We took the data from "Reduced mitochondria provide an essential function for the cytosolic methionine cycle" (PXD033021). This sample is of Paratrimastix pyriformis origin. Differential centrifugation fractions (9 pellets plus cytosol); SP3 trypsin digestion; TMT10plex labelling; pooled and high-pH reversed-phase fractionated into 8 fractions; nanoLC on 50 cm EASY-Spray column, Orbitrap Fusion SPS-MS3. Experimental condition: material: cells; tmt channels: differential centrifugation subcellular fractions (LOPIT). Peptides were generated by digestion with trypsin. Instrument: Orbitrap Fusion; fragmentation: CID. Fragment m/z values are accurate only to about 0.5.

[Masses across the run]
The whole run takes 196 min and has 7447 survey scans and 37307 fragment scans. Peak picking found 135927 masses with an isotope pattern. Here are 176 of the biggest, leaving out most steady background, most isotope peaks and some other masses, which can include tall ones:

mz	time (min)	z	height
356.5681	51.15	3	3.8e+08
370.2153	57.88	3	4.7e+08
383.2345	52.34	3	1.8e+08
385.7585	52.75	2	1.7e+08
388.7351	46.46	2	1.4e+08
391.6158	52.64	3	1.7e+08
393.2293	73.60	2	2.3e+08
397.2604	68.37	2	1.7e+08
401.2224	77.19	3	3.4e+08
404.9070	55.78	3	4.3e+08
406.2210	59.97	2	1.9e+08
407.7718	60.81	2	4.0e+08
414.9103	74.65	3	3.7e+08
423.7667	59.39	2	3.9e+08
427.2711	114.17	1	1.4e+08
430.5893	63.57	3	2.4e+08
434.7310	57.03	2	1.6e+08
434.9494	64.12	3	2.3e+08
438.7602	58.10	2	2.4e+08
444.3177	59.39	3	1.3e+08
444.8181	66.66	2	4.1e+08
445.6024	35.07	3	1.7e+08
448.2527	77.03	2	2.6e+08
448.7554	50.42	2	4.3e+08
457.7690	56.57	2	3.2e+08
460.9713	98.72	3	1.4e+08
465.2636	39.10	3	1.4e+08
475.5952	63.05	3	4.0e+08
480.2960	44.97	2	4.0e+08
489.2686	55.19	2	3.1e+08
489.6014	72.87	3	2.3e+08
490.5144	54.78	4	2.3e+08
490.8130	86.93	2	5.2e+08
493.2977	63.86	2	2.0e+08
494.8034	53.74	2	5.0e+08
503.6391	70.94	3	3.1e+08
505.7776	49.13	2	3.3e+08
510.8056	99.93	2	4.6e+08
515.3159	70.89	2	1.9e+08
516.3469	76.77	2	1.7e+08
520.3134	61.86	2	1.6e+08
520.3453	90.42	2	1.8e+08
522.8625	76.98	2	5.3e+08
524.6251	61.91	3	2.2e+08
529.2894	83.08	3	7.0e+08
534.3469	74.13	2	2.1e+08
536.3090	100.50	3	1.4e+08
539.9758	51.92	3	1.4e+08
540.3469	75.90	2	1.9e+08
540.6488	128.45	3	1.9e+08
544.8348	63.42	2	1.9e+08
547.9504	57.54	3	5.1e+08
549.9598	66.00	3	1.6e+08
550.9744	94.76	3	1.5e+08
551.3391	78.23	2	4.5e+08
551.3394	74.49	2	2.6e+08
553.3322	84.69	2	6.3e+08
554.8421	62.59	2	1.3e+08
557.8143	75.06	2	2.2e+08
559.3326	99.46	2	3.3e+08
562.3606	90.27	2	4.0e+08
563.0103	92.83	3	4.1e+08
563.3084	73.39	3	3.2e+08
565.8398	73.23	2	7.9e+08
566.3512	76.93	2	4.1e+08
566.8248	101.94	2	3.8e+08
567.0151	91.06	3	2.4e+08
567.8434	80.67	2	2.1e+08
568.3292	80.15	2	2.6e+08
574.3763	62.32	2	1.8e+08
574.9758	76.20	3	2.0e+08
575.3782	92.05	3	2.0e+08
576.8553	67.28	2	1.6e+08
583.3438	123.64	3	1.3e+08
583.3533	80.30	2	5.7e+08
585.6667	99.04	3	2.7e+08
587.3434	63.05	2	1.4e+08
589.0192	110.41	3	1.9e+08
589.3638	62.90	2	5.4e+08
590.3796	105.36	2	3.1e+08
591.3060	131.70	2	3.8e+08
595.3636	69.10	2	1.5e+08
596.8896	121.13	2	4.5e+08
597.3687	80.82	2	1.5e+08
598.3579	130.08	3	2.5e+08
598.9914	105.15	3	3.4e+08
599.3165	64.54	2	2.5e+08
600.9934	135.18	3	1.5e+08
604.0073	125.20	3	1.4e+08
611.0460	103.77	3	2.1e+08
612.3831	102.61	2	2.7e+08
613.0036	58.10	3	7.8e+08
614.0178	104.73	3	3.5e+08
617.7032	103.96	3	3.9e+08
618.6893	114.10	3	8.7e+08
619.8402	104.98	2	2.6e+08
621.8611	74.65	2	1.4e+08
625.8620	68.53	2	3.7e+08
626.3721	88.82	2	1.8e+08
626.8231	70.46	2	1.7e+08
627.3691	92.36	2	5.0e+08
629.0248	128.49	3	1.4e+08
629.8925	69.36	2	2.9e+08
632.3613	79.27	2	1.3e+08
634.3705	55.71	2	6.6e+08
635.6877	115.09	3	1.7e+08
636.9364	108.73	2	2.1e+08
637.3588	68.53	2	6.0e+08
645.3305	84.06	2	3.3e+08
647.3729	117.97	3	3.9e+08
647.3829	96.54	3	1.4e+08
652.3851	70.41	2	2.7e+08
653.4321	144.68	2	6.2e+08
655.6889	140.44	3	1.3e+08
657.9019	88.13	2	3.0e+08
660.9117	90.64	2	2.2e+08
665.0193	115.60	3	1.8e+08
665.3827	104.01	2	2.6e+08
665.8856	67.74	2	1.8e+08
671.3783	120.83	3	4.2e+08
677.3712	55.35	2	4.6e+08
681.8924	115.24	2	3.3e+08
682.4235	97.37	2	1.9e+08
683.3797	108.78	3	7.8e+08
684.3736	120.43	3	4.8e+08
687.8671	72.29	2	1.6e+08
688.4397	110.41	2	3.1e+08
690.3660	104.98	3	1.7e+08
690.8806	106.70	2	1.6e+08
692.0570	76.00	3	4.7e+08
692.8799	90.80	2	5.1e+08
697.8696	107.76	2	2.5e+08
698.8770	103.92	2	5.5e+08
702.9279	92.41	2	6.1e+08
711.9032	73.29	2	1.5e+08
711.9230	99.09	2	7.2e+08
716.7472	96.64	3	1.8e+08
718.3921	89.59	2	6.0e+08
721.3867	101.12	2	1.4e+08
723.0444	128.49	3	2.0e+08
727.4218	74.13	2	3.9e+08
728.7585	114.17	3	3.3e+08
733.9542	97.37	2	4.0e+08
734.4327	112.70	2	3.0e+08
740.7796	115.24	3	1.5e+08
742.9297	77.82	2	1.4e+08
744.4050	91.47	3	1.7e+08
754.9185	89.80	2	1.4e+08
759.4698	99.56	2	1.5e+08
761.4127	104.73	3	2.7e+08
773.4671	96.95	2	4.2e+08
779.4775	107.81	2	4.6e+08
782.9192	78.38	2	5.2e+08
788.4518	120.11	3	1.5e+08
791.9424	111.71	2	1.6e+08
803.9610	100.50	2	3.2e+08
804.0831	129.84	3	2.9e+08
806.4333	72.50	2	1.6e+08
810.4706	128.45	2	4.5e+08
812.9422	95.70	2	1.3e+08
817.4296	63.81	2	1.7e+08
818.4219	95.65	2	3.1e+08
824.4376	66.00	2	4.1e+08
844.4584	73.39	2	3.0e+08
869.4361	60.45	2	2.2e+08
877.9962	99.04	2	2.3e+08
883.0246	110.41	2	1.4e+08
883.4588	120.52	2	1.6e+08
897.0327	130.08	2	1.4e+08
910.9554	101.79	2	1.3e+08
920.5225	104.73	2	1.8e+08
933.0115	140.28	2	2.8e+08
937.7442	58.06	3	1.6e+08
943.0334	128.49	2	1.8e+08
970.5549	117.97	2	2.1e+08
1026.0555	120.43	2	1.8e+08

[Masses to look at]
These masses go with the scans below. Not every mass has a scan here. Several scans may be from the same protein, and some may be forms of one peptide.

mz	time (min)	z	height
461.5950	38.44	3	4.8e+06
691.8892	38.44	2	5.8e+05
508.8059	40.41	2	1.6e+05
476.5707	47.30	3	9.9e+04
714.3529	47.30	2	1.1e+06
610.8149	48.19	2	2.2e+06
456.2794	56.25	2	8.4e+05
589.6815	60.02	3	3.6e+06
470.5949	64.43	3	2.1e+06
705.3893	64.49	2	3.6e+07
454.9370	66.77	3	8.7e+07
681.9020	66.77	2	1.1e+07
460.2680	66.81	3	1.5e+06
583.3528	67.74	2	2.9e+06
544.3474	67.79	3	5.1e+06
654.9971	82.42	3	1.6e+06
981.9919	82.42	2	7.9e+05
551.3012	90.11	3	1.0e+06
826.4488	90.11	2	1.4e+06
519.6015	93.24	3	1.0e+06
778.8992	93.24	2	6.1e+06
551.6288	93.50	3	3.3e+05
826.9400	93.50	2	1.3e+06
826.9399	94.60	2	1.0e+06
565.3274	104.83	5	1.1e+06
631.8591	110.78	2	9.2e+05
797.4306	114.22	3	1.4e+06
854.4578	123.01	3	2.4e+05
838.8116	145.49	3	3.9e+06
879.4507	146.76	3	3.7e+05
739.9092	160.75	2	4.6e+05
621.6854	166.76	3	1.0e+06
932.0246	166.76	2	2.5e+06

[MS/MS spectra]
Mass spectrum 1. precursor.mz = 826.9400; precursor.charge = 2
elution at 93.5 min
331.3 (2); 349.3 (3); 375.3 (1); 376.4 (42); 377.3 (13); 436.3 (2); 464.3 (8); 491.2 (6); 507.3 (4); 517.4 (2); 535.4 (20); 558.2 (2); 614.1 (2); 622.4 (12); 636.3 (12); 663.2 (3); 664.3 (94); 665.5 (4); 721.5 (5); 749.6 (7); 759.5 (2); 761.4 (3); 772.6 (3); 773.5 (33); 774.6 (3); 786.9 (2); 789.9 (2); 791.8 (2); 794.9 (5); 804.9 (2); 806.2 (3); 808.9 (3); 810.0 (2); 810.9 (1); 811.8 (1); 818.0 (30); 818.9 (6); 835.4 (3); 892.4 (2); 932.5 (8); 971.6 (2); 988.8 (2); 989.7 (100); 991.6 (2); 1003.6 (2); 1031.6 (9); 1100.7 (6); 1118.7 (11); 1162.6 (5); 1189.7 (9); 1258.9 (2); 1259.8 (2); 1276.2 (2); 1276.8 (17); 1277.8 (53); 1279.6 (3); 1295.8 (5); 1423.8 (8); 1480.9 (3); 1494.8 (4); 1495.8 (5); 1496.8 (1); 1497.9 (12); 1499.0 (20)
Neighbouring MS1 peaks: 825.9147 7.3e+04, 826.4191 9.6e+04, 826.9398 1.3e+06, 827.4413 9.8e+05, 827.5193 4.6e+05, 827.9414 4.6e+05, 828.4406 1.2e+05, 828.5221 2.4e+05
Best hit: (+229.16)-FSAEPGNVMN(+0.98)K(+229.16), almost certain
From: Ribosomal protein L28 (PAPYR_7201, A0ABQ8UG46)
Explained peaks: a1 = 349.3; y1 = 376.4; b1 = 377.3; a2 = 436.3; b2 = 464.3; y2 = 491.2; a3 = 507.3; b3-H2O = 517.4; b3 = 535.4; y3 = 622.4; a4 = 636.3; b4 = 664.3; b4 M+1 = 665.5; y4 = 721.5; b5 = 761.4; p-H2O++ = 818.0; y5 = 835.4; y6 = 892.4; b7 = 932.5; y7 = 989.7; b8 = 1031.6; y8-H2O = 1100.7; y8 = 1118.7; b9 = 1162.6; y9 = 1189.7; y10 = 1276.8; b10 = 1277.8

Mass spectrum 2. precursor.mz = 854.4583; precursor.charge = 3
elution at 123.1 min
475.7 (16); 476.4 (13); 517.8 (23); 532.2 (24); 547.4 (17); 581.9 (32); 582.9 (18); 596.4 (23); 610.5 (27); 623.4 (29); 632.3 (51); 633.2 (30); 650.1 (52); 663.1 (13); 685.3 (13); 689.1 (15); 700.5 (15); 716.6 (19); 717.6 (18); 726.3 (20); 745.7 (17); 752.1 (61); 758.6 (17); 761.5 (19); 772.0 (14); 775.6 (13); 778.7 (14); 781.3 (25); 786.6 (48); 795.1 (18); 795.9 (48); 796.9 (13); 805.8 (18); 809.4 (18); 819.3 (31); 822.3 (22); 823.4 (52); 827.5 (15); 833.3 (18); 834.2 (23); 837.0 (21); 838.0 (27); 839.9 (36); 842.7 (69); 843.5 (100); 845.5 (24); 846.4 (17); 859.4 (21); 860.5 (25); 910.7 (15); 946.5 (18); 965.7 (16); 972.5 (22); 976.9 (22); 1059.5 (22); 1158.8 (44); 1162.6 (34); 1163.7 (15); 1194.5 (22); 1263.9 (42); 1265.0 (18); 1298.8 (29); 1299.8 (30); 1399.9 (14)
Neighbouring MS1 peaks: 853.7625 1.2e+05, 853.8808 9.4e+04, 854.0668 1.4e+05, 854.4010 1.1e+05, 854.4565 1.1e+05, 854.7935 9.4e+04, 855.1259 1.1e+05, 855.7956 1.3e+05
Best hit: (+229.16)-HPDLEEIVTPAASLPNC(+57.02)LTVR, highly likely
From: Cytochrome b5 domain-containing protein 1 (PAPYR_8714, A0ABQ8UER9)
Explained peaks: b6++ = 475.7; b8++ = 581.9; b9++ = 632.3; y12++ = 650.1; y13++ = 700.5; b11++ = 716.6; b12++ = 752.1; b13-H2O++ = 786.6; b13++ = 795.9; y7 = 859.4; y8 = 972.5; y9 = 1059.5; b8 = 1162.6; b8 M+1 = 1163.7; b20++ = 1194.5; b9 = 1263.9; b9 M+1 = 1265.0; y12 = 1298.8; y13 = 1399.9

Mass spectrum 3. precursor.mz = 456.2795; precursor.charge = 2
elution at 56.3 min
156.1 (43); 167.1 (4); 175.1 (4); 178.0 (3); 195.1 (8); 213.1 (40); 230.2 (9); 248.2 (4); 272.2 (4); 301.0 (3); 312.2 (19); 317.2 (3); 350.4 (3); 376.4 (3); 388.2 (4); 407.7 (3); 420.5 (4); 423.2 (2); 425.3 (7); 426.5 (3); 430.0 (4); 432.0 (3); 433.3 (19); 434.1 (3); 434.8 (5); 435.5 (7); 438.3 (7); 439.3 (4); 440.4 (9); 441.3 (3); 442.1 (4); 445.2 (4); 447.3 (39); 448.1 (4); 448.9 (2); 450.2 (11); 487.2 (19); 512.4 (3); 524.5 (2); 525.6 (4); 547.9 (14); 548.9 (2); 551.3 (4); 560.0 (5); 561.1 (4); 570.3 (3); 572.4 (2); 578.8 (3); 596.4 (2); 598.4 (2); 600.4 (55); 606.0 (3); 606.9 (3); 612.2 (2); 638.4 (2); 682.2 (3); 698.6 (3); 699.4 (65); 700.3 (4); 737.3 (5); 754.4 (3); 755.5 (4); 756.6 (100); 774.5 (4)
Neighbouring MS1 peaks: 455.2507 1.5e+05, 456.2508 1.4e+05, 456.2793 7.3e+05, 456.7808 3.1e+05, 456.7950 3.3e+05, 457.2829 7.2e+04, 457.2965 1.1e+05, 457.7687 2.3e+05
Best hit: (+229.16)-ASVLVGH, about even; (+229.16)-ASVLGVH, less likely
The peaks leave doubt about the order of one residue pair.
Explained peaks for the leading candidate: y1 = 156.1; y2-H2O = 195.1; y2 = 213.1; y3 = 312.2; b2 = 388.2; y4 = 425.3; p-H2O++ = 447.3; b3 = 487.2; b4 = 600.4; b5 = 699.4; b5 M+1 = 700.3; b6 = 756.6

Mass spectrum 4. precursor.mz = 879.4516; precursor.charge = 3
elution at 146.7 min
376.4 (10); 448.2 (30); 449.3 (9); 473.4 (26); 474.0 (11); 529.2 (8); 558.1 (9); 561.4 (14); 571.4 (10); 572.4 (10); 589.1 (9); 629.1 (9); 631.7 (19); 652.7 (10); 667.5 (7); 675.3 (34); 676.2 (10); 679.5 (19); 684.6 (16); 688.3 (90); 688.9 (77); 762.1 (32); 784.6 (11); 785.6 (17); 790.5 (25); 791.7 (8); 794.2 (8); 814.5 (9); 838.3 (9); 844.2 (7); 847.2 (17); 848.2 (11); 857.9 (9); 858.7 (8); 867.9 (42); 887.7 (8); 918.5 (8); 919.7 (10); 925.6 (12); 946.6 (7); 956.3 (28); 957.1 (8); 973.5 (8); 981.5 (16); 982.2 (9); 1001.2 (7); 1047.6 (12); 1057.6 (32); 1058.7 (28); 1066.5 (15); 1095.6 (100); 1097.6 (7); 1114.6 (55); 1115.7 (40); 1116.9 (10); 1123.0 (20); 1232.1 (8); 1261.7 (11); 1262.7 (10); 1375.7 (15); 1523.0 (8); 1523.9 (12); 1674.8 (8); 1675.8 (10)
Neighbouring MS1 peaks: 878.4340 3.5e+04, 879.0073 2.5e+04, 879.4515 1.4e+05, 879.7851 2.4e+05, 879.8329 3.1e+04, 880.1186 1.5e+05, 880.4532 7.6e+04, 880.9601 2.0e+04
Best hit: (+229.16)-AQALAYAEEQAFGPDGINIC(+57.02)LR, highly likely
From: Exportin-T (PAPYR_693, A0ABQ8UU86)
Explained peaks: y3 = 448.2; y3 M+1 = 449.3; y9++ = 529.2; y10++ = 558.1; y4 = 561.4; y11++ = 631.7; b5-NH3 = 667.5; y5 = 675.3; y5 M+1 = 676.2; b11-H2O++ = 679.5; b5 = 684.6; b11++ = 688.3; b12++ = 762.1; b13++ = 790.5; b15-H2O++ = 887.7; b7 = 918.5; b17++ = 981.5; b8 = 1047.6; y9 = 1057.6; y10-NH3 = 1097.6; y10 = 1114.6; y10 M+1 = 1115.7; b21++ = 1232.1; y11 = 1261.7; y11 M+1 = 1262.7; b11 = 1375.7

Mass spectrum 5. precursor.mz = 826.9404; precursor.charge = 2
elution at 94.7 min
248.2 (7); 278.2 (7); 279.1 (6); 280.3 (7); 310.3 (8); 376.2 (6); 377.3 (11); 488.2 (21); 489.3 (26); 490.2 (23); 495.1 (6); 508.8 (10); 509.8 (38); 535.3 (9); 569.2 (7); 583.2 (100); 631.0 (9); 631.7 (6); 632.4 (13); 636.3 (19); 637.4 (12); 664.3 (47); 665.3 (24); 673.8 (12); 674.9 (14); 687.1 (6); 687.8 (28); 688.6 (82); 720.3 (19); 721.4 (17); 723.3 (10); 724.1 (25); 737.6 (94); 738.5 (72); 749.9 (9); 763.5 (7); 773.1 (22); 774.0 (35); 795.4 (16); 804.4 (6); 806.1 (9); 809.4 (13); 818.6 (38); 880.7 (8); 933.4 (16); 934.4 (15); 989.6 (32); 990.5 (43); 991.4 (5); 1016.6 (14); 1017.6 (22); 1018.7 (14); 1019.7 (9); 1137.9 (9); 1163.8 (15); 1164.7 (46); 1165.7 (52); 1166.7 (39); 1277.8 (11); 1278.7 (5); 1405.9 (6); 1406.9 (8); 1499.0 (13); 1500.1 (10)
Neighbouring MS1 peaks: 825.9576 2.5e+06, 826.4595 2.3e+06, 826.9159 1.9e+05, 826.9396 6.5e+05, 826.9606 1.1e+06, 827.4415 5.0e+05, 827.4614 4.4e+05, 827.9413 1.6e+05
Same precursor as scan 1. A modification may sit on another residue here, which would move the fragments between the two sites. Recurring here: that scan's b1, b3, b4, b10, y1 and y7.
Best hit: (+229.16)-FSAEPGN(+0.98)VMNK(+229.16), more likely than not
From: Ribosomal protein L28 (PAPYR_7201, A0ABQ8UG46), if the peptide is right
Explained peaks: y1 = 376.2; b1 = 377.3; y7++ = 495.1; b3 = 535.3; a4 = 636.3; b4 = 664.3; b4 M+1 = 665.3; y4 = 720.3; b7 = 933.4; y7 = 989.6; b9 = 1163.8; b10 = 1277.8; b10 M+1 = 1278.7

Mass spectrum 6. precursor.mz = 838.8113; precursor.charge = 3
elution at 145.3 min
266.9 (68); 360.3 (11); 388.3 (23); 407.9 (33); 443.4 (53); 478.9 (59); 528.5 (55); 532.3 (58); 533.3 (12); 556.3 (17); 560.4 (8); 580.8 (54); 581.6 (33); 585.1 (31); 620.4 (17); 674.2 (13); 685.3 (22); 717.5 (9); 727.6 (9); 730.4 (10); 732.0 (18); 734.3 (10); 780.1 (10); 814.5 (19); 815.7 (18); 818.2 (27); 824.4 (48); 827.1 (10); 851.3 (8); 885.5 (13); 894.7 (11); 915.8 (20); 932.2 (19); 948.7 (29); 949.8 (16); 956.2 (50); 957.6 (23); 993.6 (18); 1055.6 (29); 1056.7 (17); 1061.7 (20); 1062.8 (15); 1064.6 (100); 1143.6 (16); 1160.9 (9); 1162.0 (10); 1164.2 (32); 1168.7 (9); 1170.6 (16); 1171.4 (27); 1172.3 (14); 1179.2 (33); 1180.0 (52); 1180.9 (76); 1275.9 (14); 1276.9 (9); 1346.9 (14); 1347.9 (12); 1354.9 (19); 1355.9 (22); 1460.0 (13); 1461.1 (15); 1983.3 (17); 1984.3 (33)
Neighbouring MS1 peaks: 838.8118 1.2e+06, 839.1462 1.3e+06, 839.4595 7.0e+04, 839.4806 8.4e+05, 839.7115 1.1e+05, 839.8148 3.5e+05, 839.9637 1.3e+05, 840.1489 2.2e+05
Best hit: none found

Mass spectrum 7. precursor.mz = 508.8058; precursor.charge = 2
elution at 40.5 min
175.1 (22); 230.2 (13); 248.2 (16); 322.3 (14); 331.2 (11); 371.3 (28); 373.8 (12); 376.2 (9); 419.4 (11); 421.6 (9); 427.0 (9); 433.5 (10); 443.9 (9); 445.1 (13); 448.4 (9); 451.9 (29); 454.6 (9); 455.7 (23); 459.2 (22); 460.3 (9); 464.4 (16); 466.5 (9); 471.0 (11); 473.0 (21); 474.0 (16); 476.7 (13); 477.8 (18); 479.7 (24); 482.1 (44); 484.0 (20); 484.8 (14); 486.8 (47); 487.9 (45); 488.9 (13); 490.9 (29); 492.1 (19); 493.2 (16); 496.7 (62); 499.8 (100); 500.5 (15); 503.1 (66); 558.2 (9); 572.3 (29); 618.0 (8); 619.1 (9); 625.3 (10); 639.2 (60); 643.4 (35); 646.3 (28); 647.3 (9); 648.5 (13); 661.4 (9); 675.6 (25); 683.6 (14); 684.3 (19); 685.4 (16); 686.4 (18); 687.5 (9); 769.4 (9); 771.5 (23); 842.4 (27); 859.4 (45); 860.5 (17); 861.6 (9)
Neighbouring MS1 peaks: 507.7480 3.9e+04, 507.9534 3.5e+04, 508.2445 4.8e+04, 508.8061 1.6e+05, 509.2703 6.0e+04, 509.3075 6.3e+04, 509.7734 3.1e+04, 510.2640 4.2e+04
Best hit: (+229.16)-TQLAQAR, highly likely
From: Uncharacterized protein (PAPYR_1077, A0ABQ8UYH0)
Explained peaks: y1 = 175.1; b1 = 331.2; y4 = 445.1; b2 = 459.2; b2 M+1 = 460.3; p-H2O++ = 499.8; y5 = 558.2; b3 = 572.3; b4 = 643.4; y6 = 686.4; y6 M+1 = 687.5; b5 = 771.5; b6 = 842.4

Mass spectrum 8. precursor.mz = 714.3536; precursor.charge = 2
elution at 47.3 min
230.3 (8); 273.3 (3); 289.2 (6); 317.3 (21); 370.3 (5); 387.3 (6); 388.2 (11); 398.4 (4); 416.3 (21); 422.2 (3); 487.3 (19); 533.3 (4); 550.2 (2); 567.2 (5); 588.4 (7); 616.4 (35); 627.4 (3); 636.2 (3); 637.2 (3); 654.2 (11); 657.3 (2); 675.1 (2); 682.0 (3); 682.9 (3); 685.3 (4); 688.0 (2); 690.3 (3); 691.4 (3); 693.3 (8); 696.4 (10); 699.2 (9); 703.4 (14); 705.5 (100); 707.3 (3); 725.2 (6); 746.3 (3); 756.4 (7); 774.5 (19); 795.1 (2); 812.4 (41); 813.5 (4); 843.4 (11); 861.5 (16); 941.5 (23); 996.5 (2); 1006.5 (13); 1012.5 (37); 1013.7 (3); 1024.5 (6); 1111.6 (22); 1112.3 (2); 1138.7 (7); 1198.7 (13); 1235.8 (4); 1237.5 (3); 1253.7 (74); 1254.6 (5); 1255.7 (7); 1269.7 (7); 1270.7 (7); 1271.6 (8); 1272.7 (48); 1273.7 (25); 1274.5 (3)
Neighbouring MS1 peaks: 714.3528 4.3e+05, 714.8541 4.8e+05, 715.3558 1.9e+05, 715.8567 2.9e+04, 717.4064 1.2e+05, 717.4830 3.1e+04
Best hit: (+229.16)-SVAESASYNDR, almost certain
From: Pre-mRNA-splicing factor cwc2 (PAPYR_5038, A0ABQ8UKN5)
Explained peaks: a1 = 289.2; b1 = 317.3; y3-NH3 = 387.3; a2 = 388.2; b2-H2O = 398.4; b2 = 416.3; b3 = 487.3; y4-NH3 = 550.2; y4 = 567.2; a4 = 588.4; b4 = 616.4; y5-H2O = 636.2; y5-NH3 = 637.2; y5 = 654.2; b5-H2O = 685.3; b5 = 703.4; p-H2O++ = 705.5; y6-H2O = 707.3; y6 = 725.2; b6-H2O = 756.4; b6 = 774.5; y7 = 812.4; y7 M+1 = 813.5; b7-H2O = 843.4; b7 = 861.5; y8 = 941.5; a8 = 996.5; b8-H2O = 1006.5; y9 = 1012.5; y9 M+1 = 1013.7; b8 = 1024.5; y10 = 1111.6; b9 = 1138.7; b10 = 1253.7; b10 M+1 = 1254.6

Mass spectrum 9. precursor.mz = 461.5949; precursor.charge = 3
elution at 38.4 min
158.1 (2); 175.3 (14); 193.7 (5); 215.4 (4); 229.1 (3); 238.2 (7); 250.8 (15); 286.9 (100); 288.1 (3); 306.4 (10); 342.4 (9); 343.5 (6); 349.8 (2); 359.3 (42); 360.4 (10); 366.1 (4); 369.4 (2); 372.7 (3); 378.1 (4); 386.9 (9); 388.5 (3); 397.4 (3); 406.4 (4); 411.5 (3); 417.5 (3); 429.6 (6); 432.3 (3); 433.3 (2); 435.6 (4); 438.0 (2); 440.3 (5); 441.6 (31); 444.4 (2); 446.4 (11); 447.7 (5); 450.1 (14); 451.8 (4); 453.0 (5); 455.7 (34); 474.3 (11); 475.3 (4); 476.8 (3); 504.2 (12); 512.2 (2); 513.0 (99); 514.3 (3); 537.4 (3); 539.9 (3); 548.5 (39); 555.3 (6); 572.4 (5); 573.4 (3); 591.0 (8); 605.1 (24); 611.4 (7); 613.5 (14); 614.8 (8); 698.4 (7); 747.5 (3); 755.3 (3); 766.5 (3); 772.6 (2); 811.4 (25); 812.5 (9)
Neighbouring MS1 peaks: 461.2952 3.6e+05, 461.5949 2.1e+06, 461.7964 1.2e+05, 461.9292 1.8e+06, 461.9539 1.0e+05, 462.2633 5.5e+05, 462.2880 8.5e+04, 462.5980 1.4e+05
Best hit: (+229.16)-RADLSHDAIR, almost certain
From: Ribosomal protein L28 (PAPYR_7201, A0ABQ8UG46)
Explained peaks: y1-NH3 = 158.1; y1 = 175.3; b3++ = 286.9; y5++ = 306.4; b7+++ = 342.4; y6++ = 349.8; y3 = 359.3; y3 M+1 = 360.4; b5++ = 386.9; y7++ = 406.4; b2-NH3 = 440.3; b6-H2O++ = 446.4; y4 = 474.3; y4 M+1 = 475.3; b7++ = 513.0; b8++ = 548.5; b3-NH3 = 555.3; b3 = 572.4; b9++ = 605.1; y5 = 611.4; y6 = 698.4; b5 = 772.6; y7 = 811.4; y7 M+1 = 812.5

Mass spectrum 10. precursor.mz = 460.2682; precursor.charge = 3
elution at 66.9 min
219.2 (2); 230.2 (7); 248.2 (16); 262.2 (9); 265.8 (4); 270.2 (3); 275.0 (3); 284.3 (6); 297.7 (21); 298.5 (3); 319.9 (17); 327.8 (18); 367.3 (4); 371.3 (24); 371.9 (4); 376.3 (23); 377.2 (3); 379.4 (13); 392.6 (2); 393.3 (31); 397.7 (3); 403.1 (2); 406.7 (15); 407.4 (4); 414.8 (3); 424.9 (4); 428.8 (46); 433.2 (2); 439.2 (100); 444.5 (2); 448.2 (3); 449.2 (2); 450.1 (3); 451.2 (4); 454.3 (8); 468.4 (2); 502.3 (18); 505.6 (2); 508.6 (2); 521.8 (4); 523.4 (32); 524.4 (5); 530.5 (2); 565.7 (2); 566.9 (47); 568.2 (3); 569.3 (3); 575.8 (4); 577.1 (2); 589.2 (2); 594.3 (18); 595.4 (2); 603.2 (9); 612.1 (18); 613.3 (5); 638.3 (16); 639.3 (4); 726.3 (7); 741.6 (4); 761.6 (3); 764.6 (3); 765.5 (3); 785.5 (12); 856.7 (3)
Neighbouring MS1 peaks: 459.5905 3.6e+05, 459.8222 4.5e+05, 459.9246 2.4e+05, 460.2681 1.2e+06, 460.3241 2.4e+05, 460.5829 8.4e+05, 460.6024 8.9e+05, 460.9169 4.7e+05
Best hit: (+229.16)-HTVAFAM(+15.99)K(+229.16), almost certain
From: Ribosomal protein L28 (PAPYR_7201, A0ABQ8UG46)
Explained peaks: y2++ = 262.2; y3++ = 297.7; b4++ = 319.9; b1 = 367.3; y4++ = 371.3; y1 = 376.3; y1 M+1 = 377.2; b5++ = 393.3; y5++ = 406.7; b6++ = 428.8; b7++ = 502.3; y2 = 523.4; y2 M+1 = 524.4; y3 = 594.3; y3 M+1 = 595.4; b4 = 638.3; b4 M+1 = 639.3; b5 = 785.5

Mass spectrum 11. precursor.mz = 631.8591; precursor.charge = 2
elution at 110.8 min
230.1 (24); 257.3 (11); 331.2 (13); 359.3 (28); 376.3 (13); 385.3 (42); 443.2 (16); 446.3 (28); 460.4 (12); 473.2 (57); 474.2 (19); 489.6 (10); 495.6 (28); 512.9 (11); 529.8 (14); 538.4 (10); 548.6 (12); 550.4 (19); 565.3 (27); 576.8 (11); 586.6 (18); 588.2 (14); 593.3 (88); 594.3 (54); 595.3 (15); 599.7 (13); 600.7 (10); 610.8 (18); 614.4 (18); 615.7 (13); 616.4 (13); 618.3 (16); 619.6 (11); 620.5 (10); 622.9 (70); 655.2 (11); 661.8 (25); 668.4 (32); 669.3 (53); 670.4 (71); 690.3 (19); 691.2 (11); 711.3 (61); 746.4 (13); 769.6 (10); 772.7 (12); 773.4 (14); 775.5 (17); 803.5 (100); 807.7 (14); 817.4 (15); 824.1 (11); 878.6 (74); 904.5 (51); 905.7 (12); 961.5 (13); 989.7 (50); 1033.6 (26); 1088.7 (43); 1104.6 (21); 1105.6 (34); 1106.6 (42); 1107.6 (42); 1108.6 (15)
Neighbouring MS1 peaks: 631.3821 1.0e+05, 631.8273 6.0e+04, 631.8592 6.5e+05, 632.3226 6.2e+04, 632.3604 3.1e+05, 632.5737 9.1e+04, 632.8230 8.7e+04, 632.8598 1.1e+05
Best hit: (+229.16)-ESFPIWVR, highly likely
From: Cytochrome b5 domain-containing protein 1 (PAPYR_8714, A0ABQ8UER9)
Explained peaks: a1 = 331.2; b1 = 359.3; y3-NH3 = 443.2; b2 = 446.3; y3 = 460.4; a3 = 565.3; b3 = 593.3; p-H2O++ = 622.9; y5 = 670.4; b4 = 690.3; b4 M+1 = 691.2; b5 = 803.5; y6 = 817.4; y7 = 904.5; y7 M+1 = 905.7; b6 = 989.7; b7 = 1088.7

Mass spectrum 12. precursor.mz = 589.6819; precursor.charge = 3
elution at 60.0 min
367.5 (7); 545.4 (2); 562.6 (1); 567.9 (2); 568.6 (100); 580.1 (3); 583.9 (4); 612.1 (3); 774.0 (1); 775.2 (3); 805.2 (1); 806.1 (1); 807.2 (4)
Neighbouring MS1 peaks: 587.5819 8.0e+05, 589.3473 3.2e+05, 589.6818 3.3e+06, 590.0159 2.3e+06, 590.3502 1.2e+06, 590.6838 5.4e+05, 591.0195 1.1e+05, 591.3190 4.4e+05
Best hit: (+229.16)-TVDVAM(+15.99)GDK(+229.16)K(+229.16), highly likely
From: Ribosomal protein L28 (PAPYR_7201, A0ABQ8UG46)
Explained peaks: y2++ = 367.5; b3 = 545.4; p-H2O+++ = 583.9; y7++ = 612.1

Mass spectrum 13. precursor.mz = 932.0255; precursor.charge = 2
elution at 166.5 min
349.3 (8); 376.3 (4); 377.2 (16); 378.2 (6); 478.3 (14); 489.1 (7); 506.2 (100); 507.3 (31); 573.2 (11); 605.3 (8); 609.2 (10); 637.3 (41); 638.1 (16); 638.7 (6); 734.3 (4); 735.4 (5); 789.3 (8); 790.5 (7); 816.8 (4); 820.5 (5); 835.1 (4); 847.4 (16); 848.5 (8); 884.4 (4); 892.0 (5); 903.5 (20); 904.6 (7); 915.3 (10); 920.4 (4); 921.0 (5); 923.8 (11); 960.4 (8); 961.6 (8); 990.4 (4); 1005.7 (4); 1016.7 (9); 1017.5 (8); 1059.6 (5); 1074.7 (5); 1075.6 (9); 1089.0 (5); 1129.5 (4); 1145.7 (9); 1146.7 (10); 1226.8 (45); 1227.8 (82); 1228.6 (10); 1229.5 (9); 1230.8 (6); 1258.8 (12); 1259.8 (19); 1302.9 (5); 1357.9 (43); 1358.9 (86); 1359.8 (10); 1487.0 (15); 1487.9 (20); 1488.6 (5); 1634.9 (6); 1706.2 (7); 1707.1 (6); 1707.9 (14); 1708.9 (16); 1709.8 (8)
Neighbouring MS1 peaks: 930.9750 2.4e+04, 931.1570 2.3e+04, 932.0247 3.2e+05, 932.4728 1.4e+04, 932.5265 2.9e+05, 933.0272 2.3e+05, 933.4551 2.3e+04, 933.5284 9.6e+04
Best hit: (+229.16)-FEMPLLNALVPAYR, almost certain
From: Methylenetetrahydrofolate reductase 1 (PAPYR_5097, A0ABQ8UQQ9)
Explained peaks: a1 = 349.3; b1 = 377.2; b1 M+1 = 378.2; a2 = 478.3; y4 or b2 = 506.2; y5 = 605.3; a3 = 609.2; b3 = 637.3; b3 M+1 = 638.1; b4 = 734.3; y7 = 789.3; b5 = 847.4; b5 M+1 = 848.5; y8 = 903.5; y8 M+1 = 904.6; p-NH3++ = 923.8; b6 = 960.4; y9 = 1016.7; b7 = 1074.7; y10 = 1129.5; b8 = 1145.7; y11 = 1226.8; a9 = 1230.8; b9 = 1258.8; y12 = 1357.9; y13 = 1487.0

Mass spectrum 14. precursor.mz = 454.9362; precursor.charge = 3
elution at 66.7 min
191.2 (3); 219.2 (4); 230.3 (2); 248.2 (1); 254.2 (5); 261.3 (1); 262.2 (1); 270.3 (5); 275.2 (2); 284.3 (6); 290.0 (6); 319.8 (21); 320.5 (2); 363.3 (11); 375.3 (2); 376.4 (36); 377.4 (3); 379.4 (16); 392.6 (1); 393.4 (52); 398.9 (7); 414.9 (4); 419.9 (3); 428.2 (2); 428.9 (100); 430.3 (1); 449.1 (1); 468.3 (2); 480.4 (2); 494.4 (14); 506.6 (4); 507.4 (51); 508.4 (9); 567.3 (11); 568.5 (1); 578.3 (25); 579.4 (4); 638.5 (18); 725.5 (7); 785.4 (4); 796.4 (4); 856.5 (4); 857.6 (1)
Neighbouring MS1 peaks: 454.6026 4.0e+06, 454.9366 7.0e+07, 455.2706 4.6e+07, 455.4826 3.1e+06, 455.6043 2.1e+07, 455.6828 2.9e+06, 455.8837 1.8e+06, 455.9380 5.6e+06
Relative to scan 10, this peptide measures about 16.00 Da lighter. Recurring here: that scan's b4, b4++, b5, b5++, b6++ and y1. Shifted by that mass, divided by the ion's charge: scan 10's b7++ to 494.4, y2 to 507.4, y2++ to 254.2, y3 to 578.3, y4++ to 363.3.
Best hit: (+229.16)-HTVAFAMK(+229.16), almost certain
From: Ribosomal protein L28 (PAPYR_7201, A0ABQ8UG46)
Explained peaks: y2++ = 254.2; b3++ = 284.3; b4++ = 319.8; y4++ = 363.3; y1 = 376.4; y1 M+1 = 377.4; b5++ = 393.4; y5++ = 398.9; b6++ = 428.9; b2 = 468.3; b7++ = 494.4; y2 = 507.4; y2 M+1 = 508.4; b3 = 567.3; b3 M+1 = 568.5; y3 = 578.3; y3 M+1 = 579.4; b4 = 638.5; y4 = 725.5; b5 = 785.4; y5 = 796.4; b6 = 856.5; b6 M+1 = 857.6

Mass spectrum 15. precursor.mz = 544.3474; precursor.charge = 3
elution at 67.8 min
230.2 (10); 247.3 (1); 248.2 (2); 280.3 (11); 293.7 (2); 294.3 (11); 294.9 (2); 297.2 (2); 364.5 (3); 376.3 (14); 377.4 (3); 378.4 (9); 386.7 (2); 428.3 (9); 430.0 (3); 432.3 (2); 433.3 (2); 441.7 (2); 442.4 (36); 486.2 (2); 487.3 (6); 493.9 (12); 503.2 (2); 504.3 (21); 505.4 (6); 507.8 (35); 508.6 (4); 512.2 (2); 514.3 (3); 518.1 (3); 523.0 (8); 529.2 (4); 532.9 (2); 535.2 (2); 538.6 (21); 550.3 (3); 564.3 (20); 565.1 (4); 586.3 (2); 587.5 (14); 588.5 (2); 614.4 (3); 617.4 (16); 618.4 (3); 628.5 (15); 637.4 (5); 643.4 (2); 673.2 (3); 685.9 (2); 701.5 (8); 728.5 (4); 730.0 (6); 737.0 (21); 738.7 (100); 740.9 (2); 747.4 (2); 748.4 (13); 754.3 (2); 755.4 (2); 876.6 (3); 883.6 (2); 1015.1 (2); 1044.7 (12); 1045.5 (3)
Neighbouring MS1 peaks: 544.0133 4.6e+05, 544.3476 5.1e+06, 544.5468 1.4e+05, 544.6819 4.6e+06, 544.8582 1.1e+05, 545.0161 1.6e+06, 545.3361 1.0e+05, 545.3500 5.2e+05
Best hit: (+229.16)-K(+229.16)PAQMLQK(+229.16), almost certain
From: Ribosomal protein L28 (PAPYR_7201, A0ABQ8UG46)
Explained peaks: b1++ = 294.3; y1 = 376.3; y1 M+1 = 377.4; b3++ = 378.4; b4-H2O++ = 433.3; b4++ = 442.4; y2-NH3 = 487.3; y2 = 504.3; y2 M+1 = 505.4; b5++ = 507.8; y7++ = 523.0; p-H2O+++ = 538.6; b6++ = 564.3; b1 = 587.5; b1 M+1 = 588.5; y3 = 617.4; y3 M+1 = 618.4; b7++ = 628.5; y4 = 748.4; y5 = 876.6; b4 = 883.6; y7 = 1044.7; y7 M+1 = 1045.5

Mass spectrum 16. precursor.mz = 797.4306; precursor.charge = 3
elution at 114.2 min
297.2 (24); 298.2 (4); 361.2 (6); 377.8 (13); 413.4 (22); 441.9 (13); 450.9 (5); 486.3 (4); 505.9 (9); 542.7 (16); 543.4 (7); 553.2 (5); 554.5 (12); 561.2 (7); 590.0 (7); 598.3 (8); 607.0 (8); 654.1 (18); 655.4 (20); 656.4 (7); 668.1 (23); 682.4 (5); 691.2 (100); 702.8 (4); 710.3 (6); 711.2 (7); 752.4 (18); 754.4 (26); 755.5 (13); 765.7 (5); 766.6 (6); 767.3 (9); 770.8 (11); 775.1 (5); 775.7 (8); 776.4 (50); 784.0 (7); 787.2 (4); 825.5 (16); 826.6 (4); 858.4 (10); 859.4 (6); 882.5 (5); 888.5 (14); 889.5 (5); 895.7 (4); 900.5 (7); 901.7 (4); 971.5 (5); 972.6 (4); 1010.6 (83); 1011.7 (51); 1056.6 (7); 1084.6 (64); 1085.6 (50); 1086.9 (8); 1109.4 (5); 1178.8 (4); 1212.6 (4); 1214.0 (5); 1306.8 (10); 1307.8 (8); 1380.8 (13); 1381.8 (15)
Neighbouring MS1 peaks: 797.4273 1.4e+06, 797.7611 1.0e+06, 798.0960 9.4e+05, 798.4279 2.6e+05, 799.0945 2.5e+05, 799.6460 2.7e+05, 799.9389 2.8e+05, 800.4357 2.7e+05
Best hit: (+229.16)-SPGALVAGQPAQPSPLEAEWR, almost certain
From: Pre-mRNA-splicing factor cwc2 (PAPYR_5038, A0ABQ8UKN5)
Explained peaks: y2 = 361.2; b6++ = 377.8; b7++ = 413.4; b8++ or y7-H2O++ = 441.9; y7++ = 450.9; b9++ = 505.9; y9++ or b4 = 542.7; b10++ = 554.5; y4 = 561.2; b11++ = 590.0; y10++ = 607.0; b12++ = 654.1; b5 = 655.4; b5 M+1 = 656.4; y12++ = 691.2; b6 = 754.4; b6 M+1 = 755.5; b7 = 825.5; b7 M+1 = 826.6; y7 = 900.5; b9 = 1010.6; b9 M+1 = 1011.7; y9 = 1084.6; y9 M+1 = 1085.6; b11 = 1178.8; y10 = 1212.6; b12 = 1306.8; b12 M+1 = 1307.8; y12 = 1380.8

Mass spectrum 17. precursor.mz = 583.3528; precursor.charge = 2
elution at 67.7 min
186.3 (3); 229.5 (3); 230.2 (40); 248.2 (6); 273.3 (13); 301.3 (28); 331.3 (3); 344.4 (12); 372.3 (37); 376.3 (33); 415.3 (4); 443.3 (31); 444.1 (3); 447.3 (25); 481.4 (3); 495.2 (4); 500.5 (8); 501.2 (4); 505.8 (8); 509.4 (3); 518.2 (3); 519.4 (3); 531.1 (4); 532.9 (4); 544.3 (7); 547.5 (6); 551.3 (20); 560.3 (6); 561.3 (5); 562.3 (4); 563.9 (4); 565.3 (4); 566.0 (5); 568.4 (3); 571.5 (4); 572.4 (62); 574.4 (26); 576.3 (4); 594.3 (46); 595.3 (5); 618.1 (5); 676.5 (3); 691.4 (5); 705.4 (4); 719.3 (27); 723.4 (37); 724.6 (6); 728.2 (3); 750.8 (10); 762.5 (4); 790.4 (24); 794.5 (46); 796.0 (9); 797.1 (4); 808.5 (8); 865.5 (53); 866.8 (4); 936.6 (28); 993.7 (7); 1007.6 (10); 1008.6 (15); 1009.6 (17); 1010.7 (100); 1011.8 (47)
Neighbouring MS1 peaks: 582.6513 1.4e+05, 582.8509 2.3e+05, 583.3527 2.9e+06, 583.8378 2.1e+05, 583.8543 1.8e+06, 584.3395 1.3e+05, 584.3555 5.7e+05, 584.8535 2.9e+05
Best hit: (+229.16)-AAAEFAK(+229.16), highly likely
From: Pre-mRNA-splicing factor cwc2 (PAPYR_5038, A0ABQ8UKN5)
Explained peaks: a1 = 273.3; b1 = 301.3; a2 = 344.4; b2 = 372.3; y1 = 376.3; a3 = 415.3; b3 = 443.3; b3 M+1 = 444.1; y2 = 447.3; b4 = 572.4; p-H2O++ = 574.4; y3-H2O = 576.3; y3 = 594.3; y3 M+1 = 595.3; y4-H2O = 705.4; b5 = 719.3; y4 = 723.4; b6 = 790.4; y5 = 794.5; y6 = 865.5

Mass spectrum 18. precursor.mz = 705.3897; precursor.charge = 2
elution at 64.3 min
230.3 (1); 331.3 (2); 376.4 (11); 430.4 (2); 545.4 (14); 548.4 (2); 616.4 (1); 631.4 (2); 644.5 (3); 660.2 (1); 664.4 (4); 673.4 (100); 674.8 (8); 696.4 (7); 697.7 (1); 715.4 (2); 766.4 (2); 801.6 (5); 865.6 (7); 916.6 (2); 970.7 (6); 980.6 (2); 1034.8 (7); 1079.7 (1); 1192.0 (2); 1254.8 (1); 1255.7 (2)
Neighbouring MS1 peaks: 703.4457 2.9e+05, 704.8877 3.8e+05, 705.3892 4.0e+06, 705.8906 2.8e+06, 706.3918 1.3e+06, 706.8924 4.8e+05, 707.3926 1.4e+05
Best hit: (+229.16)-TVDVAM(+15.99)GDK(+229.16), almost certain
From: Ribosomal protein L28 (PAPYR_7201, A0ABQ8UG46)
Explained peaks: b1 = 331.3; y1 = 376.4; b2 = 430.4; b3 = 545.4; y3 = 548.4; b4 = 644.5; p-H2O++ = 696.4; y6 = 865.6; b8 = 1034.8

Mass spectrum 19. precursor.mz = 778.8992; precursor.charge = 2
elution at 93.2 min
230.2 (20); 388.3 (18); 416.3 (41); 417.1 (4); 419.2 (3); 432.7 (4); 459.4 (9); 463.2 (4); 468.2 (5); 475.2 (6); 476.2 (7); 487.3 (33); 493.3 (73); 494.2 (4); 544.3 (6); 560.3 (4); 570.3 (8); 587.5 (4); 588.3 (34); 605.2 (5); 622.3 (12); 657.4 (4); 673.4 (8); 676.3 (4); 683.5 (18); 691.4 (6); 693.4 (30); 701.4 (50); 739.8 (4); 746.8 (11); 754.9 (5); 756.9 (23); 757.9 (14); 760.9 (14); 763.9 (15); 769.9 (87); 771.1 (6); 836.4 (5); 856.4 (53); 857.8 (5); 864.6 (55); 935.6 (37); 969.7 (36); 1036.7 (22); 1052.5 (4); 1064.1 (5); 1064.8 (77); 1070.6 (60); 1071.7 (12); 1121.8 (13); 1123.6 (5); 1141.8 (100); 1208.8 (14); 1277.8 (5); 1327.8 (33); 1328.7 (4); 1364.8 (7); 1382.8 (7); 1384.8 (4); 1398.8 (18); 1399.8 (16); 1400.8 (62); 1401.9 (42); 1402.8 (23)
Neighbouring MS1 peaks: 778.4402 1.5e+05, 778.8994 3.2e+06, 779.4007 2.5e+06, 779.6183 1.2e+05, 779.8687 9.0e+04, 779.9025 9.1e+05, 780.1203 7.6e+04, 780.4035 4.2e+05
Best hit: (+229.16)-WATLYAEGSSSR, almost certain
From: Methylenetetrahydrofolate reductase 1 (PAPYR_5097, A0ABQ8UQQ9)
Explained peaks: a1 = 388.3; b1 = 416.3; b1 M+1 = 417.1; y4-NH3 = 419.2; a2 = 459.4; y5-H2O = 475.2; y5-NH3 = 476.2; b2 = 487.3; y5 = 493.3; y5 M+1 = 494.2; a3 = 560.3; b3-H2O = 570.3; b3 = 588.3; y6 = 622.3; a4 = 673.4; y7-NH3 = 676.3; b4-H2O = 683.5; y7 = 693.4; b4 = 701.4; p-H2O++ = 769.9; a5 = 836.4; y8 = 856.4; b5 = 864.6; b6 = 935.6; y9 = 969.7; a7 = 1036.7; y10-H2O = 1052.5; y10 = 1070.6; y10 M+1 = 1071.7; b8 = 1121.8; y11-H2O = 1123.6; y11 = 1141.8; b9 = 1208.8; b10-H2O = 1277.8; b11-H2O = 1364.8; b11 = 1382.8

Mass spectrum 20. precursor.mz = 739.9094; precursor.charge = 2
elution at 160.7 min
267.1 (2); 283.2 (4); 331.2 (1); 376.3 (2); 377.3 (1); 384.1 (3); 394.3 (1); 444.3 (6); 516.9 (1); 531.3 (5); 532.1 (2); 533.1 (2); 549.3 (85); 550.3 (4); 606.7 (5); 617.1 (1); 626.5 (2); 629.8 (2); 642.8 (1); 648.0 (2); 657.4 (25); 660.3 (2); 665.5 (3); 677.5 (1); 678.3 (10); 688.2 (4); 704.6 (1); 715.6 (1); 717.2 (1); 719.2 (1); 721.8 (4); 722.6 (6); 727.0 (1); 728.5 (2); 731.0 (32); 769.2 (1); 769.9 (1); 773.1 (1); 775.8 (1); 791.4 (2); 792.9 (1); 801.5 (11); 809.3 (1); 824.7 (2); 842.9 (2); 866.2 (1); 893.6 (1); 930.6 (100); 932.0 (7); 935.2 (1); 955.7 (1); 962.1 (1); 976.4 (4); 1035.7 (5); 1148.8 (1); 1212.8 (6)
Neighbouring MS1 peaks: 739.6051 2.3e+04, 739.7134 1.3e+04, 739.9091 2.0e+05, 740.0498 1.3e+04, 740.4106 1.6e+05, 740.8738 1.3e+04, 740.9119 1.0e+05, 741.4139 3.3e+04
Best hit: (+229.16)-TLPFLEPGQTF, almost certain
From: Methylenetetrahydrofolate reductase 1 (PAPYR_5097, A0ABQ8UQQ9)
Explained peaks: y2 = 267.1; b2 = 444.3; y5-H2O = 531.3; y5-H2O M+1 = 532.1; y5 = 549.3; y5 M+1 = 550.3; y6 = 678.3; p-H2O++ = 731.0; y7 = 791.4; b5 = 801.5; b6 = 930.6; y9 = 1035.7; b9 = 1212.8

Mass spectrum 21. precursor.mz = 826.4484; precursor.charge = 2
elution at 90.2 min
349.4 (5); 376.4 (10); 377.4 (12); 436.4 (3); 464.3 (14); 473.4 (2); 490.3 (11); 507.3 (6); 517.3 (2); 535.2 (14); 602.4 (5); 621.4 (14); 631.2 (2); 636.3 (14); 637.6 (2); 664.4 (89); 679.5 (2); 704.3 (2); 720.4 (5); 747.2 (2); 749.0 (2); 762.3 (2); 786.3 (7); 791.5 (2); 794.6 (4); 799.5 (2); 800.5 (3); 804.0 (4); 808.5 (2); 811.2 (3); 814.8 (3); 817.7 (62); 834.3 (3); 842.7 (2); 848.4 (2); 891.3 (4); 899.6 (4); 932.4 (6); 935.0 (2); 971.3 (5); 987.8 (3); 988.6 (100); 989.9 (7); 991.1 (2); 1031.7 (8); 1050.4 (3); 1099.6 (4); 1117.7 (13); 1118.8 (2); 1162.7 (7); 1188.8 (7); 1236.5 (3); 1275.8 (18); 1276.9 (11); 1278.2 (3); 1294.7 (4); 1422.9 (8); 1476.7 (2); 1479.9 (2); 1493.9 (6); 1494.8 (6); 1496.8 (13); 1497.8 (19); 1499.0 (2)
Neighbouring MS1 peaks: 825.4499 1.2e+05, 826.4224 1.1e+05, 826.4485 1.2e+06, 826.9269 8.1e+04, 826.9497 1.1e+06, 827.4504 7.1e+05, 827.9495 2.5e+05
Relative to scan 1, the neutral mass is about 0.98 Da lighter. The peaks in common include that scan's b1, b2, b3, b4, b7, b8, b9 and y1.
Best hit: (+229.16)-FSAEPGNVMNK(+229.16), almost certain
From: Ribosomal protein L28 (PAPYR_7201, A0ABQ8UG46)
Explained peaks: a1 = 349.4; y1 = 376.4; b1 = 377.4; a2 = 436.4; b2 = 464.3; y2-NH3 = 473.4; y2 = 490.3; a3 = 507.3; b3-H2O = 517.3; b3 = 535.2; y3 = 621.4; a4 = 636.3; b4 = 664.4; y4 = 720.4; b6-H2O = 800.5; p-H2O++ = 817.7; b7 = 932.4; y7 = 988.6; b8 = 1031.7; y8-H2O = 1099.6; y8 = 1117.7; y8 M+1 = 1118.8; b9 = 1162.7; y9 = 1188.8; y10 = 1275.8; y10 M+1 = 1276.9

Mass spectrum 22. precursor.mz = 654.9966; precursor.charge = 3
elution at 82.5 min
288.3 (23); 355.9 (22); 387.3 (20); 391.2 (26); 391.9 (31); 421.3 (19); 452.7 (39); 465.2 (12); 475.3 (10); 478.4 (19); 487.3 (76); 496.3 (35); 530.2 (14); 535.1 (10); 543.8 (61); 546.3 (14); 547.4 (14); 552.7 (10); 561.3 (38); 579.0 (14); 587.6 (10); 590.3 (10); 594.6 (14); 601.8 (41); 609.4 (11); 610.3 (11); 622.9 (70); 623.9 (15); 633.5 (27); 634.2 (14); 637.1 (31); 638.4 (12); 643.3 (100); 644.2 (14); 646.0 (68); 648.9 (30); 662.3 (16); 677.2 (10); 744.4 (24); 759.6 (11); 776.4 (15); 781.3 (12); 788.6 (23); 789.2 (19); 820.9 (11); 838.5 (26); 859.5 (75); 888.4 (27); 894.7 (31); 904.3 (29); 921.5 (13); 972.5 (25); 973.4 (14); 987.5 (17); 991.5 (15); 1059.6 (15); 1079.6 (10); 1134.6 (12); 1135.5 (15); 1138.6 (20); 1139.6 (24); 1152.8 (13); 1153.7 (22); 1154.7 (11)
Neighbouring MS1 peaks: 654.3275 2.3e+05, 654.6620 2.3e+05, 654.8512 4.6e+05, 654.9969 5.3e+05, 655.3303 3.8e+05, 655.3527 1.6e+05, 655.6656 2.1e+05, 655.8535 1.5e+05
Best hit: (+229.16)-EAMTNQSLDNNEVLR, almost certain
From: Pre-mRNA-splicing factor cwc2 (PAPYR_5038, A0ABQ8UKN5)
Explained peaks: y2 = 288.3; y3 = 387.3; b6++ = 452.7; b7++ = 496.3; y9++ = 530.2; b8-H2O++ = 543.8; b3 = 561.3; y10++ = 594.6; b4 = 662.3; y6 = 744.4; b5 = 776.4; b13++ = 838.5; y7 = 859.5; b14++ = 894.7; y8 = 972.5; y8 M+1 = 973.4; b7 = 991.5; y9 = 1059.6

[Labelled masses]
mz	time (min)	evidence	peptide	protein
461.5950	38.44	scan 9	(+229.16)-RADLSHDAIR	Ribosomal protein L28 (A0ABQ8UG46)
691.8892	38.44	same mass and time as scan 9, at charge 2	(+229.16)-RADLSHDAIR	Ribosomal protein L28 (A0ABQ8UG46)
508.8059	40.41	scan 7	(+229.16)-TQLAQAR	Uncharacterized protein (A0ABQ8UYH0)
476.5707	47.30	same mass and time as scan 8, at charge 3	(+229.16)-SVAESASYNDR	Pre-mRNA-splicing factor cwc2 (A0ABQ8UKN5)
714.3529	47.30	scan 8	(+229.16)-SVAESASYNDR	Pre-mRNA-splicing factor cwc2 (A0ABQ8UKN5)
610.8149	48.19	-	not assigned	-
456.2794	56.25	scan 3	(+229.16)-ASVLVGH (uncertain)	-
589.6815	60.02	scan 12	(+229.16)-TVDVAM(+15.99)GDK(+229.16)K(+229.16)	Ribosomal protein L28 (A0ABQ8UG46)
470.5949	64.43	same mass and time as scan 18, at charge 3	(+229.16)-TVDVAM(+15.99)GDK(+229.16)	Ribosomal protein L28 (A0ABQ8UG46)
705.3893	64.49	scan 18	(+229.16)-TVDVAM(+15.99)GDK(+229.16)	Ribosomal protein L28 (A0ABQ8UG46)
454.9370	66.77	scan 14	(+229.16)-HTVAFAMK(+229.16)	Ribosomal protein L28 (A0ABQ8UG46)
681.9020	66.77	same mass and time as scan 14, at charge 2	(+229.16)-HTVAFAMK(+229.16)	Ribosomal protein L28 (A0ABQ8UG46)
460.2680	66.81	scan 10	(+229.16)-HTVAFAM(+15.99)K(+229.16)	Ribosomal protein L28 (A0ABQ8UG46)
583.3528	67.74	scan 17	(+229.16)-AAAEFAK(+229.16)	Pre-mRNA-splicing factor cwc2 (A0ABQ8UKN5)
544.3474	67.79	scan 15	(+229.16)-K(+229.16)PAQMLQK(+229.16)	Ribosomal protein L28 (A0ABQ8UG46)
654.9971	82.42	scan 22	(+229.16)-EAMTNQSLDNNEVLR	Pre-mRNA-splicing factor cwc2 (A0ABQ8UKN5)
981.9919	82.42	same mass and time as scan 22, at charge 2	(+229.16)-EAMTNQSLDNNEVLR	Pre-mRNA-splicing factor cwc2 (A0ABQ8UKN5)
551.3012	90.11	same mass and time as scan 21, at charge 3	(+229.16)-FSAEPGNVMNK(+229.16)	Ribosomal protein L28 (A0ABQ8UG46)
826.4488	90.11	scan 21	(+229.16)-FSAEPGNVMNK(+229.16)	Ribosomal protein L28 (A0ABQ8UG46)
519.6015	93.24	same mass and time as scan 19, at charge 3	(+229.16)-WATLYAEGSSSR	Methylenetetrahydrofolate reductase 1 (A0ABQ8UQQ9)
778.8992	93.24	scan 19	(+229.16)-WATLYAEGSSSR	Methylenetetrahydrofolate reductase 1 (A0ABQ8UQQ9)
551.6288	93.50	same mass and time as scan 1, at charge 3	(+229.16)-FSAEPGNVMN(+0.98)K(+229.16)	Ribosomal protein L28 (A0ABQ8UG46)
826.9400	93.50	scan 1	(+229.16)-FSAEPGNVMN(+0.98)K(+229.16)	Ribosomal protein L28 (A0ABQ8UG46)
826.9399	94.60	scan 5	(+229.16)-FSAEPGN(+0.98)VMNK(+229.16) (uncertain)	Ribosomal protein L28 (A0ABQ8UG46), if the peptide is right
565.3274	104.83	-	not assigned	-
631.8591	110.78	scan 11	(+229.16)-ESFPIWVR	Cytochrome b5 domain-containing protein 1 (A0ABQ8UER9)
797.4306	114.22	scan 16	(+229.16)-SPGALVAGQPAQPSPLEAEWR	Pre-mRNA-splicing factor cwc2 (A0ABQ8UKN5)
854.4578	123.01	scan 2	(+229.16)-HPDLEEIVTPAASLPNC(+57.02)LTVR	Cytochrome b5 domain-containing protein 1 (A0ABQ8UER9)
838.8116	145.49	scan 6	not assigned	-
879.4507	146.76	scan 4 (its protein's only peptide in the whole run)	(+229.16)-AQALAYAEEQAFGPDGINIC(+57.02)LR	Exportin-T (A0ABQ8UU86) (rests on one peptide)
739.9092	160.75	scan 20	(+229.16)-TLPFLEPGQTF	Methylenetetrahydrofolate reductase 1 (A0ABQ8UQQ9)
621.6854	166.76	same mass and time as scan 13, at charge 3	(+229.16)-FEMPLLNALVPAYR	Methylenetetrahydrofolate reductase 1 (A0ABQ8UQQ9)
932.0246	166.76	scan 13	(+229.16)-FEMPLLNALVPAYR	Methylenetetrahydrofolate reductase 1 (A0ABQ8UQQ9)

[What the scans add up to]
- Scans 1, 9, 10, 12, 14, 15, 18 and 21: 6 peptides of Ribosomal protein L28 (PAPYR_7201, A0ABQ8UG46). These scans cover residues 25-35, 48-57, 59-66, 74-81 and 104-113 of its 130 residues. Scan 5 may belong here too.
- Scans 2 and 11: 2 peptides of Cytochrome b5 domain-containing protein 1 (PAPYR_8714, A0ABQ8UER9). These scans cover residues 197-204 and 309-329 of its 606 residues.
- Scans 8, 16, 17 and 22: 4 peptides of Pre-mRNA-splicing factor cwc2 (PAPYR_5038, A0ABQ8UKN5). These scans cover residues 174-195, 356-376 and 447-457 of its 663 residues.
- Scans 13, 19 and 20: 3 peptides of Methylenetetrahydrofolate reductase 1 (PAPYR_5097, A0ABQ8UQQ9). These scans cover residues 303-313, 322-335 and 520-531 of its 566 residues.